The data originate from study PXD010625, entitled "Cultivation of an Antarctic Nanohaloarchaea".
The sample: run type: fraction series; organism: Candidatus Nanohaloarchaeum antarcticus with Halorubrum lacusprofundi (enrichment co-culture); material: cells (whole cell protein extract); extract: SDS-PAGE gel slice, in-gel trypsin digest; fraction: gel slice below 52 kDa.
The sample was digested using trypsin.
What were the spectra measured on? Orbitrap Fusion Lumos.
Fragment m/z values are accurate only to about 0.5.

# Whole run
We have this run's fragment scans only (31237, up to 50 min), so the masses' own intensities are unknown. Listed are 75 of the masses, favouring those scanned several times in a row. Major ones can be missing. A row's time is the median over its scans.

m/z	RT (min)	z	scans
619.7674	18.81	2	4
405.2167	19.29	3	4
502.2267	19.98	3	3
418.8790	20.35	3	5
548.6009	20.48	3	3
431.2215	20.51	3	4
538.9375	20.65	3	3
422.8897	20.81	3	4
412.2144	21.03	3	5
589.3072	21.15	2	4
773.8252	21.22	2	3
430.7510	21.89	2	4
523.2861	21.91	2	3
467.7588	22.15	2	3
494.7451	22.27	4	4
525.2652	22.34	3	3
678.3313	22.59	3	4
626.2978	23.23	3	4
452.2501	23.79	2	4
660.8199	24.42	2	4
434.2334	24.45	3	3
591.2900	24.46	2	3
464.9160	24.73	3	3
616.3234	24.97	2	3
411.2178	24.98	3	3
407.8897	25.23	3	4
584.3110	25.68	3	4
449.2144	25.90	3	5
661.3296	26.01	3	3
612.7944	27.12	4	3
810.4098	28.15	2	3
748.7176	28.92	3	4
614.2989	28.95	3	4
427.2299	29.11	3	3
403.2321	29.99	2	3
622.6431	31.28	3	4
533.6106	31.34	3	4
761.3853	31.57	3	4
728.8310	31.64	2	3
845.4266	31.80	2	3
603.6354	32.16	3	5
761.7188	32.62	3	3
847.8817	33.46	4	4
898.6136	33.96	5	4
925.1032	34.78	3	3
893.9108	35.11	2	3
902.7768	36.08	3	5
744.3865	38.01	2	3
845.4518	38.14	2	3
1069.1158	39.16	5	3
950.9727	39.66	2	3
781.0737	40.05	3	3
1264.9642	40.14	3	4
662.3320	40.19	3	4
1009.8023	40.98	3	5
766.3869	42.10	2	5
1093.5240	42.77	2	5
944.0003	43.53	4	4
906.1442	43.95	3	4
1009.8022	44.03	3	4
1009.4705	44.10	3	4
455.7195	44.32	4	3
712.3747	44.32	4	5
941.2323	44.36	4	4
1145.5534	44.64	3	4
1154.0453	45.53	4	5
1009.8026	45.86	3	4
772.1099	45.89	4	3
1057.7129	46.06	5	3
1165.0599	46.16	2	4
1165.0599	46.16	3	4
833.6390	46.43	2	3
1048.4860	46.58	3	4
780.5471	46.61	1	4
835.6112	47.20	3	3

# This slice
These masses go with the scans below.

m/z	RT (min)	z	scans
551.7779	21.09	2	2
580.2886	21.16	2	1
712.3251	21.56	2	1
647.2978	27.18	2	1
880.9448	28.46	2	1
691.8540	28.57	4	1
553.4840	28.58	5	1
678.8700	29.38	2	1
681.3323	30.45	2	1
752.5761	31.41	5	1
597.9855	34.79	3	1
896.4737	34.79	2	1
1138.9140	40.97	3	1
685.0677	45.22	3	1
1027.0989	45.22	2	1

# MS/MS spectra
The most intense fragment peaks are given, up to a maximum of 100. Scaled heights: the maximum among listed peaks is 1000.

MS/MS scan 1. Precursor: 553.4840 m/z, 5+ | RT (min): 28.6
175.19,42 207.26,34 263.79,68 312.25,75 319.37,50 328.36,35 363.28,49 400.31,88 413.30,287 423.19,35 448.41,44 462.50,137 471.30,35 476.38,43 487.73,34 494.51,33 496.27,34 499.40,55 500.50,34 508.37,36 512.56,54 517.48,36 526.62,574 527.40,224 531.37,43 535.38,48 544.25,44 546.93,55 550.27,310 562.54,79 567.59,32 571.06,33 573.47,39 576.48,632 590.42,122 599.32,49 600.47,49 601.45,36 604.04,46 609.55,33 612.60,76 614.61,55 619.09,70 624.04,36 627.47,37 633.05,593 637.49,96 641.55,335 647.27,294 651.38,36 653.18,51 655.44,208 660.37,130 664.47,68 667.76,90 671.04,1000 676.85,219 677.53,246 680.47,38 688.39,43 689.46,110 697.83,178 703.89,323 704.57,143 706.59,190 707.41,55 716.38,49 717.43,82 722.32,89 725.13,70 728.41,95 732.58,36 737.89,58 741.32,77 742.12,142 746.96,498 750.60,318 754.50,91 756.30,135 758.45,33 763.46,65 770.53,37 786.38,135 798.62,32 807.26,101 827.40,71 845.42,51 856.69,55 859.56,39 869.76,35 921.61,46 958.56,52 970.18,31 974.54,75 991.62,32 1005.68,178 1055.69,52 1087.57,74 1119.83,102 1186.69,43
Best hit: RAGDVTGEHEVLFAGNREAVELTHR
Probability: 99%
Peak annotations: 175.19 [y1]; 312.25 [y2]; 413.30 [y3]; 655.44 [y5]; 754.50 [y6]; 641.55 [y11^2]; 676.85 [y12^2]; 750.60 [y13^2]; 807.26 [y14^2]; 856.69 [y15^2]; 660.37 [y17^3]; 722.32 [y19^3]; 400.31 [b4]; 499.40 [b5]; 600.47 [b6]; 786.38 [b8]; 462.50 [b9^2]; 576.48 [b11^2]; 633.05 [b12^2]; 706.59 [b13^2]; 742.12 [b14^2]; 770.53 [b15^2]; 970.18 [b18^2]; 647.27 [b18^3]; 1005.68 [b19^2]; 671.04 [b19^3]; 703.89 [b20^3]; 1119.83 [b21^2]; 746.96 [b21^3]; 637.49 [y5-H2O]; 526.62 [y4 or b10^2]; 550.27 [precursor-H2O^5]

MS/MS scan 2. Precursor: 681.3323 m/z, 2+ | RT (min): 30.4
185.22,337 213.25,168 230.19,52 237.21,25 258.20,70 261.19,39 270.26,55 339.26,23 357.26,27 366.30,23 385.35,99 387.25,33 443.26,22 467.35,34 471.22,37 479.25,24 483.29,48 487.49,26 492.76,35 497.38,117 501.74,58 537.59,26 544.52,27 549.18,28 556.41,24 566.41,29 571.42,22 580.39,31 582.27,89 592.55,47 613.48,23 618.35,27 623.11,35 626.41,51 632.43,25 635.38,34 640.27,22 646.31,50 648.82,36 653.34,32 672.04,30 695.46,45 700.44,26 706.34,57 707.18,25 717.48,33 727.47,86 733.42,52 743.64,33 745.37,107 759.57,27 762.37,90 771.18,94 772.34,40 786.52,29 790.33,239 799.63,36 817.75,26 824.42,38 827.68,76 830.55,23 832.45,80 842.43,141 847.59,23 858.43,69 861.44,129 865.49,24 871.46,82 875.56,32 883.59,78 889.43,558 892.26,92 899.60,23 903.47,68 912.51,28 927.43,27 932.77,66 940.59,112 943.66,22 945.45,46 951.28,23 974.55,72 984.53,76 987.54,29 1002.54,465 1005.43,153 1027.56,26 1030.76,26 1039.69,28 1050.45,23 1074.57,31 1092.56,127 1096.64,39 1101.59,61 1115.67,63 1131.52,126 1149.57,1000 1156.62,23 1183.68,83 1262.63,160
Best hit: VLGSYDTEHVLE
Probability: 99%
Peak annotations: 261.19 [y2]; 497.38 [y4]; 626.41 [y5]; 727.47 [y6]; 842.43 [y7]; 1005.43 [y8]; 1092.56 [y9]; 1149.57 [y10]; 1262.63 [y11]; 213.25 [b2]; 270.26 [b3]; 357.26 [b4]; 635.38 [b6]; 865.49 [b8]; 1002.54 [b9]; 1101.59 [b10]; 824.42 [y7-H2O]; 987.54 [y8-H2O]; 1074.57 [y9-H2O]; 1131.52 [y10-H2O]; 339.26 [b4-H2O]; 984.53 [b9-H2O]; 185.22 [a2]; 974.55 [a9]

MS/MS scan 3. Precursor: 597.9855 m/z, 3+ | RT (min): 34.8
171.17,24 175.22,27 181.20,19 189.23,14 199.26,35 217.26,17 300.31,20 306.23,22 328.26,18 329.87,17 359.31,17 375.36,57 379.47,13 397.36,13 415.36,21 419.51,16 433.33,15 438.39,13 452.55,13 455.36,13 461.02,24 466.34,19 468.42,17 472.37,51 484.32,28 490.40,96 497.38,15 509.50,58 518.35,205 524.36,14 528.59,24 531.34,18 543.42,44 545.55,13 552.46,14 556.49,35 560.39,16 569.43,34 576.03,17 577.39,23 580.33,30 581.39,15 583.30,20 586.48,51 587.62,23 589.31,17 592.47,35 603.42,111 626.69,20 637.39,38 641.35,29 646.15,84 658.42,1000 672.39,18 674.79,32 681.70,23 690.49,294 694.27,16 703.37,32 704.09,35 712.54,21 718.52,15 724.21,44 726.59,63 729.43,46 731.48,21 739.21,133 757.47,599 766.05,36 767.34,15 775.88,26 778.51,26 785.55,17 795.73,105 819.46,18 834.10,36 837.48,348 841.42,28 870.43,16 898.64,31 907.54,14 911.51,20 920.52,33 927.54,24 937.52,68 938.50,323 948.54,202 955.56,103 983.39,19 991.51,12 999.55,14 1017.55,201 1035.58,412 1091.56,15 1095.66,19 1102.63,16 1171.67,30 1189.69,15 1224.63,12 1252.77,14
Best hit: RAMIADVPTFSIDTVR
Probability: 99%
Peak annotations: 175.22 [y1]; 375.36 [y3]; 490.40 [y4]; 603.42 [y5]; 690.49 [y6]; 837.48 [y7]; 938.50 [y8]; 1035.58 [y9]; 518.35 [y9^2]; 543.42 [b5]; 658.42 [b6]; 757.47 [b7]; 955.56 [b9]; 920.52 [y8-H2O]; 1017.55 [y9-H2O]; 641.35 [b6-NH3]; 937.52 [b9-H2O]; 1171.67 [b11-H2O]

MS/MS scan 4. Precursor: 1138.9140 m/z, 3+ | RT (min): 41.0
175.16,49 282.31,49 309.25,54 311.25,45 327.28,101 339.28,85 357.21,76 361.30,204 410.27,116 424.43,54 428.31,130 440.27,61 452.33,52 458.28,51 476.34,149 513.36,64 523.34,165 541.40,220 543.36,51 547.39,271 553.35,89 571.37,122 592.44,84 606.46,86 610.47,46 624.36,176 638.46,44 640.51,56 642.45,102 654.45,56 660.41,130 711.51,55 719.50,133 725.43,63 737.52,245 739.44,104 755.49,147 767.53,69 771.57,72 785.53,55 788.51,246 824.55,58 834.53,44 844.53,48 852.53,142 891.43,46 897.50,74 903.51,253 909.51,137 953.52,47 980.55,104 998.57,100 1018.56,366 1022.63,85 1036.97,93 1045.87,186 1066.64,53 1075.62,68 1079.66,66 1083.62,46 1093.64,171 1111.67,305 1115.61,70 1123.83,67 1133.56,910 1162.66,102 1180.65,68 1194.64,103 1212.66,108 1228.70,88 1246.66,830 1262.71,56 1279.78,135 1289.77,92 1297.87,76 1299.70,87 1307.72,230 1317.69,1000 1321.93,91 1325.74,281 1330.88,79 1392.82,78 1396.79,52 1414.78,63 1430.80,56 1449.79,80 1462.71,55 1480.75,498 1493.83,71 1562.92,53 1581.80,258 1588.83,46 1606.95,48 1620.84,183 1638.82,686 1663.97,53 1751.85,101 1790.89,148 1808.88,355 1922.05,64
Best hit: TIPTQTLPSGDTLPALGLGTYALDDDQIADSVR
Probability: 99%
Peak annotations: 175.16 [y1]; 361.30 [y3]; 476.34 [y4]; 547.39 [y5]; 660.41 [y6]; 788.51 [y7]; 903.51 [y8]; 452.33 [y8^2]; 1018.56 [y9]; 1133.56 [y10]; 1246.66 [y11]; 1317.69 [y12]; 1480.75 [y13]; 1581.80 [y14]; 1638.82 [y15]; 1751.85 [y16]; 1808.88 [y17]; 1922.05 [y18]; 1045.87 [y20^2]; 1330.88 [y26^2]; 541.40 [b5]; 642.45 [b6]; 755.49 [b7]; 852.53 [b8]; 1111.67 [b11]; 1212.66 [b12]; 1325.74 [b13]; 1493.83 [b15]; 1606.95 [b16]; 1663.97 [b17]; 458.28 [y4-H2O]; 1115.61 [y10-H2O]; 1228.70 [y11-H2O]; 1299.70 [y12-H2O]; 1462.71 [y13-H2O]; 1790.89 [y17-H2O]; 1321.93 [y26-H2O^2]; 523.34 [b5-H2O]; 624.36 [b6-H2O]; 737.52 [b7-H2O]; 834.53 [b8-H2O]; 1194.64 [b12-H2O]; 1307.72 [b13-H2O]; 1588.83 [b16-H2O]; 513.36 [a5]; 824.55 [a8]; 1083.62 [a11]; 1620.84 [b32^2 or y15-H2O]

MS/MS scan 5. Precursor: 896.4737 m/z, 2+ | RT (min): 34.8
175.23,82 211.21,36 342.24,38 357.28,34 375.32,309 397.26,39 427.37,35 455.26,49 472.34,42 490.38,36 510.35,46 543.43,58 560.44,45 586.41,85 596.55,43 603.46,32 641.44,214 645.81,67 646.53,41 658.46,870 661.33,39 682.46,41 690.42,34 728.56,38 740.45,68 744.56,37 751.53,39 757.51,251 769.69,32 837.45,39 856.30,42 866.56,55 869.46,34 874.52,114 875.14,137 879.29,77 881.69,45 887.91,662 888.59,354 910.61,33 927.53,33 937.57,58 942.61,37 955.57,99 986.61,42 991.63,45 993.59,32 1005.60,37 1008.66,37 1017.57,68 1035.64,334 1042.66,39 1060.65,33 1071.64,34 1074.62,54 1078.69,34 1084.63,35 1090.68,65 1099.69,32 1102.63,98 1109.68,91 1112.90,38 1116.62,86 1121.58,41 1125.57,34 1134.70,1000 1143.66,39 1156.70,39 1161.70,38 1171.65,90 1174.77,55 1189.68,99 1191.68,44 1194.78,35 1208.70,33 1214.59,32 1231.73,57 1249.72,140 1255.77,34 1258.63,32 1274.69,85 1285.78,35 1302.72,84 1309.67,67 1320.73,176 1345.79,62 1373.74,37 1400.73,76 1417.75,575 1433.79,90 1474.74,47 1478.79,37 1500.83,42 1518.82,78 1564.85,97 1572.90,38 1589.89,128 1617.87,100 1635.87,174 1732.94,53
The same neutral mass as scan 3, in a different charge state and at about the same time. Shared peaks include that scan's b7, b9, y1, y3, y4, y5, y6 and y9.
Best hit: RAMIADVPTFSIDTVR
Probability: 99%
Peak annotations: 175.23 [y1]; 375.32 [y3]; 490.38 [y4]; 603.46 [y5]; 690.42 [y6]; 1035.64 [y9]; 1134.70 [y10]; 1249.72 [y11]; 1320.73 [y12]; 1433.79 [y13]; 1564.85 [y14]; 1635.87 [y15]; 543.43 [b5]; 658.46 [b6]; 757.51 [b7]; 955.57 [b9]; 1102.63 [b10]; 1189.68 [b11]; 1302.72 [b12]; 1417.75 [b13]; 1518.82 [b14]; 1617.87 [b15]; 357.28 [y3-H2O]; 586.41 [y5-NH3]; 1017.57 [y9-H2O]; 1116.62 [y10-H2O]; 1231.73 [y11-H2O]; 211.21 [b2-NH3]; 342.24 [b3-NH3]; 455.26 [b4-NH3]; 641.44 [b6-NH3]; 740.45 [b7-NH3]; 937.57 [b9-H2O]; 1084.63 [b10-H2O]; 1171.65 [b11-H2O]; 1285.78 [b12-NH3]; 1400.73 [b13-NH3]; 1500.83 [b14-H2O]; 927.53 [a9]; 1074.62 [a10]; 1161.70 [a11]; 1274.69 [a12]; 1589.89 [a15]; 887.91 [precursor-H2O^2]

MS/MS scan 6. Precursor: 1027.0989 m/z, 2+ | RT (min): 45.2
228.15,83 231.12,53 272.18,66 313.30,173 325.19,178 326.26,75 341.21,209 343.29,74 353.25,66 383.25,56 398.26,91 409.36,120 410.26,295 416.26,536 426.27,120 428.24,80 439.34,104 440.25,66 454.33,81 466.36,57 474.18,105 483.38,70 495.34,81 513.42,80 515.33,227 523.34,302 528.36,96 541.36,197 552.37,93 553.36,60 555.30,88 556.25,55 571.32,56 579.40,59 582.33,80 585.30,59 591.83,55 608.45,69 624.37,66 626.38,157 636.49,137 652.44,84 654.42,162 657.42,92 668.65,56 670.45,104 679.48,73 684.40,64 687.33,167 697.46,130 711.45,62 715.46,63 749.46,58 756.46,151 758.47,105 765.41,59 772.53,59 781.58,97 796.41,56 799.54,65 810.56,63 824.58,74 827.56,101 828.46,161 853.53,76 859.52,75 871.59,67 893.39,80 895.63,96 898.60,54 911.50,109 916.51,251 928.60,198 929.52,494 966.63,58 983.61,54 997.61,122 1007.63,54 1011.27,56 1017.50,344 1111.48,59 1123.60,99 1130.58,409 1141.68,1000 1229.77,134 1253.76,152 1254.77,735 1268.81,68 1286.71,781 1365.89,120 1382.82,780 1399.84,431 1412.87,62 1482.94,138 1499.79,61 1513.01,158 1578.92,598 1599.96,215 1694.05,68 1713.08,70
Best hit: IGGIISLIGVLTGTAGDVPTAK
Probability: 99%
Peak annotations: 416.26 [y4]; 515.33 [y5]; 687.33 [y7]; 758.47 [y8]; 859.52 [y9]; 916.51 [y10]; 1017.50 [y11]; 1130.58 [y12]; 1229.77 [y13]; 1286.71 [y14]; 1399.84 [y15]; 1513.01 [y16]; 1599.96 [y17]; 1713.08 [y18]; 228.15 [b3]; 341.21 [b4]; 454.33 [b5]; 541.36 [b6]; 654.42 [b7]; 824.58 [b9]; 398.26 [y4-H2O]; 898.60 [y10-H2O]; 1268.81 [y14-H2O]; 523.34 [b6-H2O]; 636.49 [b7-H2O]; 749.46 [b8-H2O]; 313.30 [a4]; 426.27 [a5]; 513.42 [a6]; 626.38 [a7]; 895.63 [a10]

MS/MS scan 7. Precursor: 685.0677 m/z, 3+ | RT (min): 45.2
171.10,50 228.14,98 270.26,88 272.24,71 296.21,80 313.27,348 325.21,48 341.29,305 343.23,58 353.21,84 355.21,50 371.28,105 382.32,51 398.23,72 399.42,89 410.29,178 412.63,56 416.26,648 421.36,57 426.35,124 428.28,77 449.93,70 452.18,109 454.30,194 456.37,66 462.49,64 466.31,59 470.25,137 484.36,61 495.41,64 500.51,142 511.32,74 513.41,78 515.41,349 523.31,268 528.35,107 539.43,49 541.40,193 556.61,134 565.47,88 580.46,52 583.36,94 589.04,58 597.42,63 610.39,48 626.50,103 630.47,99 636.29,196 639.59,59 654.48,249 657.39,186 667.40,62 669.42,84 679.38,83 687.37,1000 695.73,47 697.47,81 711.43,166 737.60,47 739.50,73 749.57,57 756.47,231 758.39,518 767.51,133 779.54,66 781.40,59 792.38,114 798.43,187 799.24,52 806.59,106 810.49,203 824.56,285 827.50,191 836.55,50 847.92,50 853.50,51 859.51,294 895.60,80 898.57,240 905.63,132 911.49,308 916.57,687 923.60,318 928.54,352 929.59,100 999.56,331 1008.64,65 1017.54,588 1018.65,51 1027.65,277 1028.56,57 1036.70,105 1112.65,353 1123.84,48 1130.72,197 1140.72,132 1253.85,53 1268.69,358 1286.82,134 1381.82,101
The same neutral mass as scan 6, in a different charge state and at about the same time. Shared peaks include scan 6's y5, y7, y8, y9, y10, y11, y12 and y14.
Best hit: IGGIISLIGVLTGTAGDVPTAK
Probability: 99%
Peak annotations: 416.26 [y4]; 515.41 [y5]; 630.47 [y6]; 687.37 [y7]; 758.39 [y8]; 859.51 [y9]; 916.57 [y10]; 1017.54 [y11]; 1130.72 [y12]; 1286.82 [y14]; 171.10 [b2]; 228.14 [b3]; 341.29 [b4]; 454.30 [b5]; 541.40 [b6]; 654.48 [b7]; 767.51 [b8]; 824.56 [b9]; 923.60 [b10]; 1036.70 [b11]; 398.23 [y4-H2O]; 669.42 [y7-H2O]; 898.57 [y10-H2O]; 500.51 [y11-H2O^2]; 1381.82 [y15-H2O]; 523.31 [b6-H2O]; 749.57 [b8-H2O]; 806.59 [b9-H2O]; 905.63 [b10-H2O]; 589.04 [b13-H2O^2]; 639.59 [b14-H2O^2]; 810.49 [b18-H2O^2]; 313.27 [a4]; 426.35 [a5]; 513.41 [a6]; 626.50 [a7]; 739.50 [a8]; 895.60 [a10]; 679.38 [precursor-H2O^3]; 1018.65 [y11 M+1]

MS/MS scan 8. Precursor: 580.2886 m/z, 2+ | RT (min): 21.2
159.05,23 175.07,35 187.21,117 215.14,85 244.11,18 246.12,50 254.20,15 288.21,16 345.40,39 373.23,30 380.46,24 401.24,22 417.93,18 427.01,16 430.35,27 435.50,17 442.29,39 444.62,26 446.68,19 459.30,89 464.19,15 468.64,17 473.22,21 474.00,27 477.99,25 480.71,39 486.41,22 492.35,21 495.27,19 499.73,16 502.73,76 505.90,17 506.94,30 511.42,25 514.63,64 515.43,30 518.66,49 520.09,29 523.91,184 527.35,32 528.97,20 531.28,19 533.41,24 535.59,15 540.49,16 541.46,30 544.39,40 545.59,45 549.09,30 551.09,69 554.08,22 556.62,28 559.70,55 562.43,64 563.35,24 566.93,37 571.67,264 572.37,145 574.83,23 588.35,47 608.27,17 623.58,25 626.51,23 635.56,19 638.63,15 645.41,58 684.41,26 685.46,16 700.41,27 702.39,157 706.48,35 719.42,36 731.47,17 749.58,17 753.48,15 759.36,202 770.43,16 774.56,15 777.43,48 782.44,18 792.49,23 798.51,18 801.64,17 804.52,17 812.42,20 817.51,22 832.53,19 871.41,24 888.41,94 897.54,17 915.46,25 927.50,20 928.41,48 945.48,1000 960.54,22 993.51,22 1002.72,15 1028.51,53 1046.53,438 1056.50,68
Best hit: unknown

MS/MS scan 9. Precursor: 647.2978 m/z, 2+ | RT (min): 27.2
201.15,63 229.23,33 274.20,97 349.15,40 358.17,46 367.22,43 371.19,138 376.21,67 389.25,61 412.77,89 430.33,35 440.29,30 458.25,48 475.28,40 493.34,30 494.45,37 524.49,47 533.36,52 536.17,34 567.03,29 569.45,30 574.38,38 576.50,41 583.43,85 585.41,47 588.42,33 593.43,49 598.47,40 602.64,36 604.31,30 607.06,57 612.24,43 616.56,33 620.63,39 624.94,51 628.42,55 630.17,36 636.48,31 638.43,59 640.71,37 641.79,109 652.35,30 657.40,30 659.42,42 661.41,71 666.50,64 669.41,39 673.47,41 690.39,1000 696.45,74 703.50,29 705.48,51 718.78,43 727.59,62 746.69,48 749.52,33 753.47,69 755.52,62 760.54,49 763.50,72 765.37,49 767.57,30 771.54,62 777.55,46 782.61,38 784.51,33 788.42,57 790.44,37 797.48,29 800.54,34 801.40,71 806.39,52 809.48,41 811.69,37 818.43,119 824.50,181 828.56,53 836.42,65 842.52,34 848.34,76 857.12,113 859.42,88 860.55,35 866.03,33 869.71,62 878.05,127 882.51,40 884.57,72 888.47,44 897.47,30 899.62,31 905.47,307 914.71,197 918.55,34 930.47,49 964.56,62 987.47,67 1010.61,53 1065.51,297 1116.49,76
Best hit: EVC(cam)SQPGFDVR
Probability: 99%
Peak annotations: 274.20 [y2]; 690.39 [y6]; 818.43 [y7]; 905.47 [y8]; 1065.51 [y9]; 229.23 [b2]; 604.31 [b5]; 801.40 [y7-NH3]; 458.25 [b4-H2O]; 201.15 [a2]; 371.19 [b3-H2O or y3-H2O]

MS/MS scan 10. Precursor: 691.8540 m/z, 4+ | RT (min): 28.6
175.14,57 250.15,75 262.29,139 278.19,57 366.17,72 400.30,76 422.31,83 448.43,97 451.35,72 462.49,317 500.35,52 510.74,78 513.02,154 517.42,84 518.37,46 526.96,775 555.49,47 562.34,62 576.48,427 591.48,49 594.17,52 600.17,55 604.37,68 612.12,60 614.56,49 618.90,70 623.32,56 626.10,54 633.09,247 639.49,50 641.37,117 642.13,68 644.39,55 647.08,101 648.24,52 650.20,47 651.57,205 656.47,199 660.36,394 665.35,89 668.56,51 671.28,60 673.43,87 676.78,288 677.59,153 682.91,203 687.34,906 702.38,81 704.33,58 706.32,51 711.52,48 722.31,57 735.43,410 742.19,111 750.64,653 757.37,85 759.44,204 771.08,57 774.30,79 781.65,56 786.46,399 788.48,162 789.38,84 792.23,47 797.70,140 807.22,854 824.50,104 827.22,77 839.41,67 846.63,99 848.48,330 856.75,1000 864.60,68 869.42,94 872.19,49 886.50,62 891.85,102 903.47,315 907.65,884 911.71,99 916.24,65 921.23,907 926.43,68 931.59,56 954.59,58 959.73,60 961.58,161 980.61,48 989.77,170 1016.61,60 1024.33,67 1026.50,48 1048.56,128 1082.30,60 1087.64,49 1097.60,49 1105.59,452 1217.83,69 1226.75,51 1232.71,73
Best hit: RAGDVTGEHEVLFAGNREAVELTHR with an M+1 precursor
Probability: 99%
Peak annotations: 175.14 [y1]; 954.59 [y8]; 676.78 [y12^2]; 750.64 [y13^2]; 807.22 [y14^2]; 856.75 [y15^2]; 921.23 [y16^2]; 989.77 [y17^2]; 660.36 [y17^3]; 400.30 [b4]; 600.17 [b6]; 786.46 [b8]; 462.49 [b9^2]; 526.96 [b10^2]; 576.48 [b11^2]; 633.09 [b12^2]; 422.31 [b12^3]; 706.32 [b13^2]; 742.19 [b14^2]; 647.08 [b18^3]; 1226.75 [b23^2]; 687.34 [precursor-H2O^4]

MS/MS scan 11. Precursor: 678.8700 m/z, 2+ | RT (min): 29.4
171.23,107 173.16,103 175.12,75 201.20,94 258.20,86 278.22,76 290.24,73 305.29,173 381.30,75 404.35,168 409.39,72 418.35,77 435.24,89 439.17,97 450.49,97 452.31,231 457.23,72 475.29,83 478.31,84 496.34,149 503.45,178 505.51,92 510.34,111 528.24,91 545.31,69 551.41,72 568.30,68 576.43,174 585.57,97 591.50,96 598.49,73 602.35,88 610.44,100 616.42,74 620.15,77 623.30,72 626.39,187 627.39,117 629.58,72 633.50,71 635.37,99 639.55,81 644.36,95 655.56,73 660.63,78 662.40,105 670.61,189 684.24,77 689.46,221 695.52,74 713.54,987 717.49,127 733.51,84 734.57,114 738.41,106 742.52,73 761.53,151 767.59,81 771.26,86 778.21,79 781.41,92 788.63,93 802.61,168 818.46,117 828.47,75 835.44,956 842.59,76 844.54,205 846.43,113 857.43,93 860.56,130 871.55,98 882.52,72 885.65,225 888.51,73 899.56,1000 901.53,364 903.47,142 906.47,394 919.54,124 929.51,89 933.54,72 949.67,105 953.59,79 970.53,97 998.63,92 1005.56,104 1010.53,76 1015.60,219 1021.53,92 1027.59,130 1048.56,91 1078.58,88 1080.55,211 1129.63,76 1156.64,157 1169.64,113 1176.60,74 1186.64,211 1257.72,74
Best hit: VAGNNGMPIVVTGK
Probability: 99%
Peak annotations: 305.29 [y3]; 404.35 [y4]; 503.45 [y5]; 616.42 [y6]; 713.54 [y7]; 844.54 [y8]; 901.53 [y9]; 1015.60 [y10]; 1129.63 [y11]; 1186.64 [y12]; 1257.72 [y13]; 629.58 [y13^2]; 171.23 [b2]; 644.36 [b7]; 953.59 [b10]; 598.49 [y6-H2O]; 695.52 [y7-H2O]; 998.63 [y10-NH3]; 1169.64 [y12-NH3]; 439.17 [b5-NH3]; 496.34 [b6-NH3]; 626.39 [b7-H2O]

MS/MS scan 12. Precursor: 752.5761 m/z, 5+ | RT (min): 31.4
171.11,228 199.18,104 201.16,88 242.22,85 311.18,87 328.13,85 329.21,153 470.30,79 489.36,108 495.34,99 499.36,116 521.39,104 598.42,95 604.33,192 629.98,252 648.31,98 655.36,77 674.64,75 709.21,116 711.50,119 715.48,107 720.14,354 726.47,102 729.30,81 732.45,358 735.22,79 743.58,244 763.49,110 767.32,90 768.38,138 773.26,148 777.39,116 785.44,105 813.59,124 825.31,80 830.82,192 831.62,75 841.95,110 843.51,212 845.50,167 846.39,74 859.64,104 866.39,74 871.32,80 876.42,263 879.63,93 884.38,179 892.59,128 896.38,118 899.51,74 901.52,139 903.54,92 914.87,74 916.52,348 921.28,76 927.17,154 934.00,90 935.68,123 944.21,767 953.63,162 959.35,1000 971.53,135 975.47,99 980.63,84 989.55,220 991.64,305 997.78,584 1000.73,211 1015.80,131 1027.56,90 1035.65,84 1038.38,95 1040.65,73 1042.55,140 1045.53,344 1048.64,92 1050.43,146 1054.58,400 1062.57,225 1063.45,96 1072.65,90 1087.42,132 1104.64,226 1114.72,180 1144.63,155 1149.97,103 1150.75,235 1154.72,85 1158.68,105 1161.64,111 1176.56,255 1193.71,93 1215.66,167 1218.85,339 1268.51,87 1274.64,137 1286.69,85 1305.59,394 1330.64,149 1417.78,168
Best hit: AVAEQVGIDPENVHAEVLPEDKSDAVEAIQDEGRK with an M+1 precursor
Probability: 98%
Peak annotations: 489.36 [y4]; 604.33 [y5]; 732.45 [y6]; 845.50 [y7]; 916.52 [y8]; 1045.53 [y9]; 1144.63 [y10]; 1215.66 [y11]; 1330.64 [y12]; 1417.78 [y13]; 944.21 [y17^2]; 1000.73 [y18^2]; 1114.72 [y20^2]; 1218.85 [y22^2]; 1268.51 [y23^2]; 959.35 [y26^3]; 997.78 [y27^3]; 1054.58 [y29^3]; 171.11 [b2]; 242.22 [b3]; 499.36 [b5]; 598.42 [b6]; 655.36 [b7]; 768.38 [b8]; 980.63 [b10]; 899.51 [y8-NH3]; 1027.56 [y9-H2O]; 1305.59 [b13-NH3]; 1040.65 [b20-H2O^2]; 991.64 [y18-H2O^2 or y27-H2O^3]; 846.39 [y7 M+1]

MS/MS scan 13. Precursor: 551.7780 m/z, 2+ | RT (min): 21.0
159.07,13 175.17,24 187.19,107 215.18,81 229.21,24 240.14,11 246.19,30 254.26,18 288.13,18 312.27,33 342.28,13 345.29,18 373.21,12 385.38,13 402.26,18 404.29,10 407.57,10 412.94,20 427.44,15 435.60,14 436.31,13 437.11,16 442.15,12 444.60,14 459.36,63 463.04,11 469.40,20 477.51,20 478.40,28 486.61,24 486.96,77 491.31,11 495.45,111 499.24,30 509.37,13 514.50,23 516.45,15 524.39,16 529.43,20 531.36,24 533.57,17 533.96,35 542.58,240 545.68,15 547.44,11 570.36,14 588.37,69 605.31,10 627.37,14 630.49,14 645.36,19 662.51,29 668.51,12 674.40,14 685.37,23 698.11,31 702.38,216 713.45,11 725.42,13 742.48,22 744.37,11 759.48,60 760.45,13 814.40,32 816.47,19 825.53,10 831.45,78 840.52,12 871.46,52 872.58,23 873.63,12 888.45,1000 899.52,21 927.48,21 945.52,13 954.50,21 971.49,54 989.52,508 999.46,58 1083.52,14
Best hit: ITGENENVAR
Probability: 99%
Peak annotations: 175.17 [y1]; 246.19 [y2]; 459.36 [y4]; 588.37 [y5]; 702.38 [y6]; 831.45 [y7]; 888.45 [y8]; 989.52 [y9]; 495.45 [y9^2]; 215.18 [b2]; 229.21 [y2-NH3]; 685.37 [y6-NH3]; 814.40 [y7-NH3]; 871.46 [y8-NH3]; 971.49 [y9-H2O]; 187.19 [a2]; 542.58 [precursor-H2O^2]; 872.58 [y8-NH3 M+1]

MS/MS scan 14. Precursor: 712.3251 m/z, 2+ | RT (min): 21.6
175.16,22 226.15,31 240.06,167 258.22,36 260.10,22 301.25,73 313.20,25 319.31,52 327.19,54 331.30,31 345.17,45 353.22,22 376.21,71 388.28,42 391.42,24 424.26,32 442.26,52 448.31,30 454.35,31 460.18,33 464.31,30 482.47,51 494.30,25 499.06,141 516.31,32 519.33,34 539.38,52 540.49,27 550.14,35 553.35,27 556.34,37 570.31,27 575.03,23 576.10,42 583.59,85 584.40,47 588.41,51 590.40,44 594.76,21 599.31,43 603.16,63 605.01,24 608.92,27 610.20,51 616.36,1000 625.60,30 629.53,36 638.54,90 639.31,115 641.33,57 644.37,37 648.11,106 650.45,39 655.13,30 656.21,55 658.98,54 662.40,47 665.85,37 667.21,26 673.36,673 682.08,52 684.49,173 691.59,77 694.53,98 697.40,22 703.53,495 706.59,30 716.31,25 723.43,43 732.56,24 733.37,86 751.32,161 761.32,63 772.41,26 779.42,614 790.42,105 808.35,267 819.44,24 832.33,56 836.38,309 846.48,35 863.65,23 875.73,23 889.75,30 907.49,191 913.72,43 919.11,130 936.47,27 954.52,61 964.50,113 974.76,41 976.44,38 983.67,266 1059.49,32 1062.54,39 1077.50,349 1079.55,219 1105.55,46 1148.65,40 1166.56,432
Best hit: not identified

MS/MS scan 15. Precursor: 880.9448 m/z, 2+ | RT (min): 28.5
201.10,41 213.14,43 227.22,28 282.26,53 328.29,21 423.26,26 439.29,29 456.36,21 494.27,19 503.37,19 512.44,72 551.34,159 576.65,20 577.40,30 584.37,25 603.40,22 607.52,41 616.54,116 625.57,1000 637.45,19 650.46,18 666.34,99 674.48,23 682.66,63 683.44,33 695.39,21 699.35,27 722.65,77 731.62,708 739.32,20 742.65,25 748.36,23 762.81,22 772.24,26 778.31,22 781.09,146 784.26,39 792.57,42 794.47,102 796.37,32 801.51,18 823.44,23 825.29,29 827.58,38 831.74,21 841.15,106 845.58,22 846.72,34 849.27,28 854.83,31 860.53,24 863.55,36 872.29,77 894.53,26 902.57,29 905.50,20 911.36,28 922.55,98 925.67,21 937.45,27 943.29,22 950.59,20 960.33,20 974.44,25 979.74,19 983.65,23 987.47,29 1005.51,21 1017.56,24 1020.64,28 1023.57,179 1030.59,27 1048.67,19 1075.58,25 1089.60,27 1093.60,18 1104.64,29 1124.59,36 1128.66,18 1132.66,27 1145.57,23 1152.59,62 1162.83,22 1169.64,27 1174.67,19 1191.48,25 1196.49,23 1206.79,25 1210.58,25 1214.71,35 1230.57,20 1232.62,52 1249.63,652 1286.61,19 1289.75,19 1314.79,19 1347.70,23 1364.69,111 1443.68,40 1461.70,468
Best hit: LSVPDPETQKDGAFTR
Probability: 99%
Peak annotations: 423.26 [y3]; 551.34 [y5]; 666.34 [y6]; 794.47 [y7]; 922.55 [y8]; 1023.57 [y9]; 1152.59 [y10]; 1249.63 [y11]; 625.57 [y11^2]; 1364.69 [y12]; 1461.70 [y13]; 731.62 [y13^2]; 781.09 [y14^2]; 201.10 [b2]; 1210.58 [b11]; 905.50 [y8-NH3]; 1005.51 [y9-H2O]; 1232.62 [y11-NH3]; 616.54 [y11-H2O^2]; 1347.70 [y12-NH3]; 1443.68 [y13-H2O]; 282.26 [b3-H2O]; 950.59 [b9-NH3]

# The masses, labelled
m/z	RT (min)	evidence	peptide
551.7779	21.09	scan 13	ITGENENVAR
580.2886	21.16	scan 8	no label
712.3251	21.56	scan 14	no label
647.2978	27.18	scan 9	EVC(cam)SQPGFDVR
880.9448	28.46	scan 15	LSVPDPETQKDGAFTR
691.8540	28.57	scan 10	RAGDVTGEHEVLFAGNREAVELTHR with an M+1 precursor
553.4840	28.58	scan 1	RAGDVTGEHEVLFAGNREAVELTHR
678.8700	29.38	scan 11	VAGNNGMPIVVTGK
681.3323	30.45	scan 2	VLGSYDTEHVLE
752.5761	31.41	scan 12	AVAEQVGIDPENVHAEVLPEDKSDAVEAIQDEGRK with an M+1 precursor
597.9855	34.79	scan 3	RAMIADVPTFSIDTVR
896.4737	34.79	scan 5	RAMIADVPTFSIDTVR
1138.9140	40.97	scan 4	TIPTQTLPSGDTLPALGLGTYALDDDQIADSVR
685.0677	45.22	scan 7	IGGIISLIGVLTGTAGDVPTAK
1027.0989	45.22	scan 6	IGGIISLIGVLTGTAGDVPTAK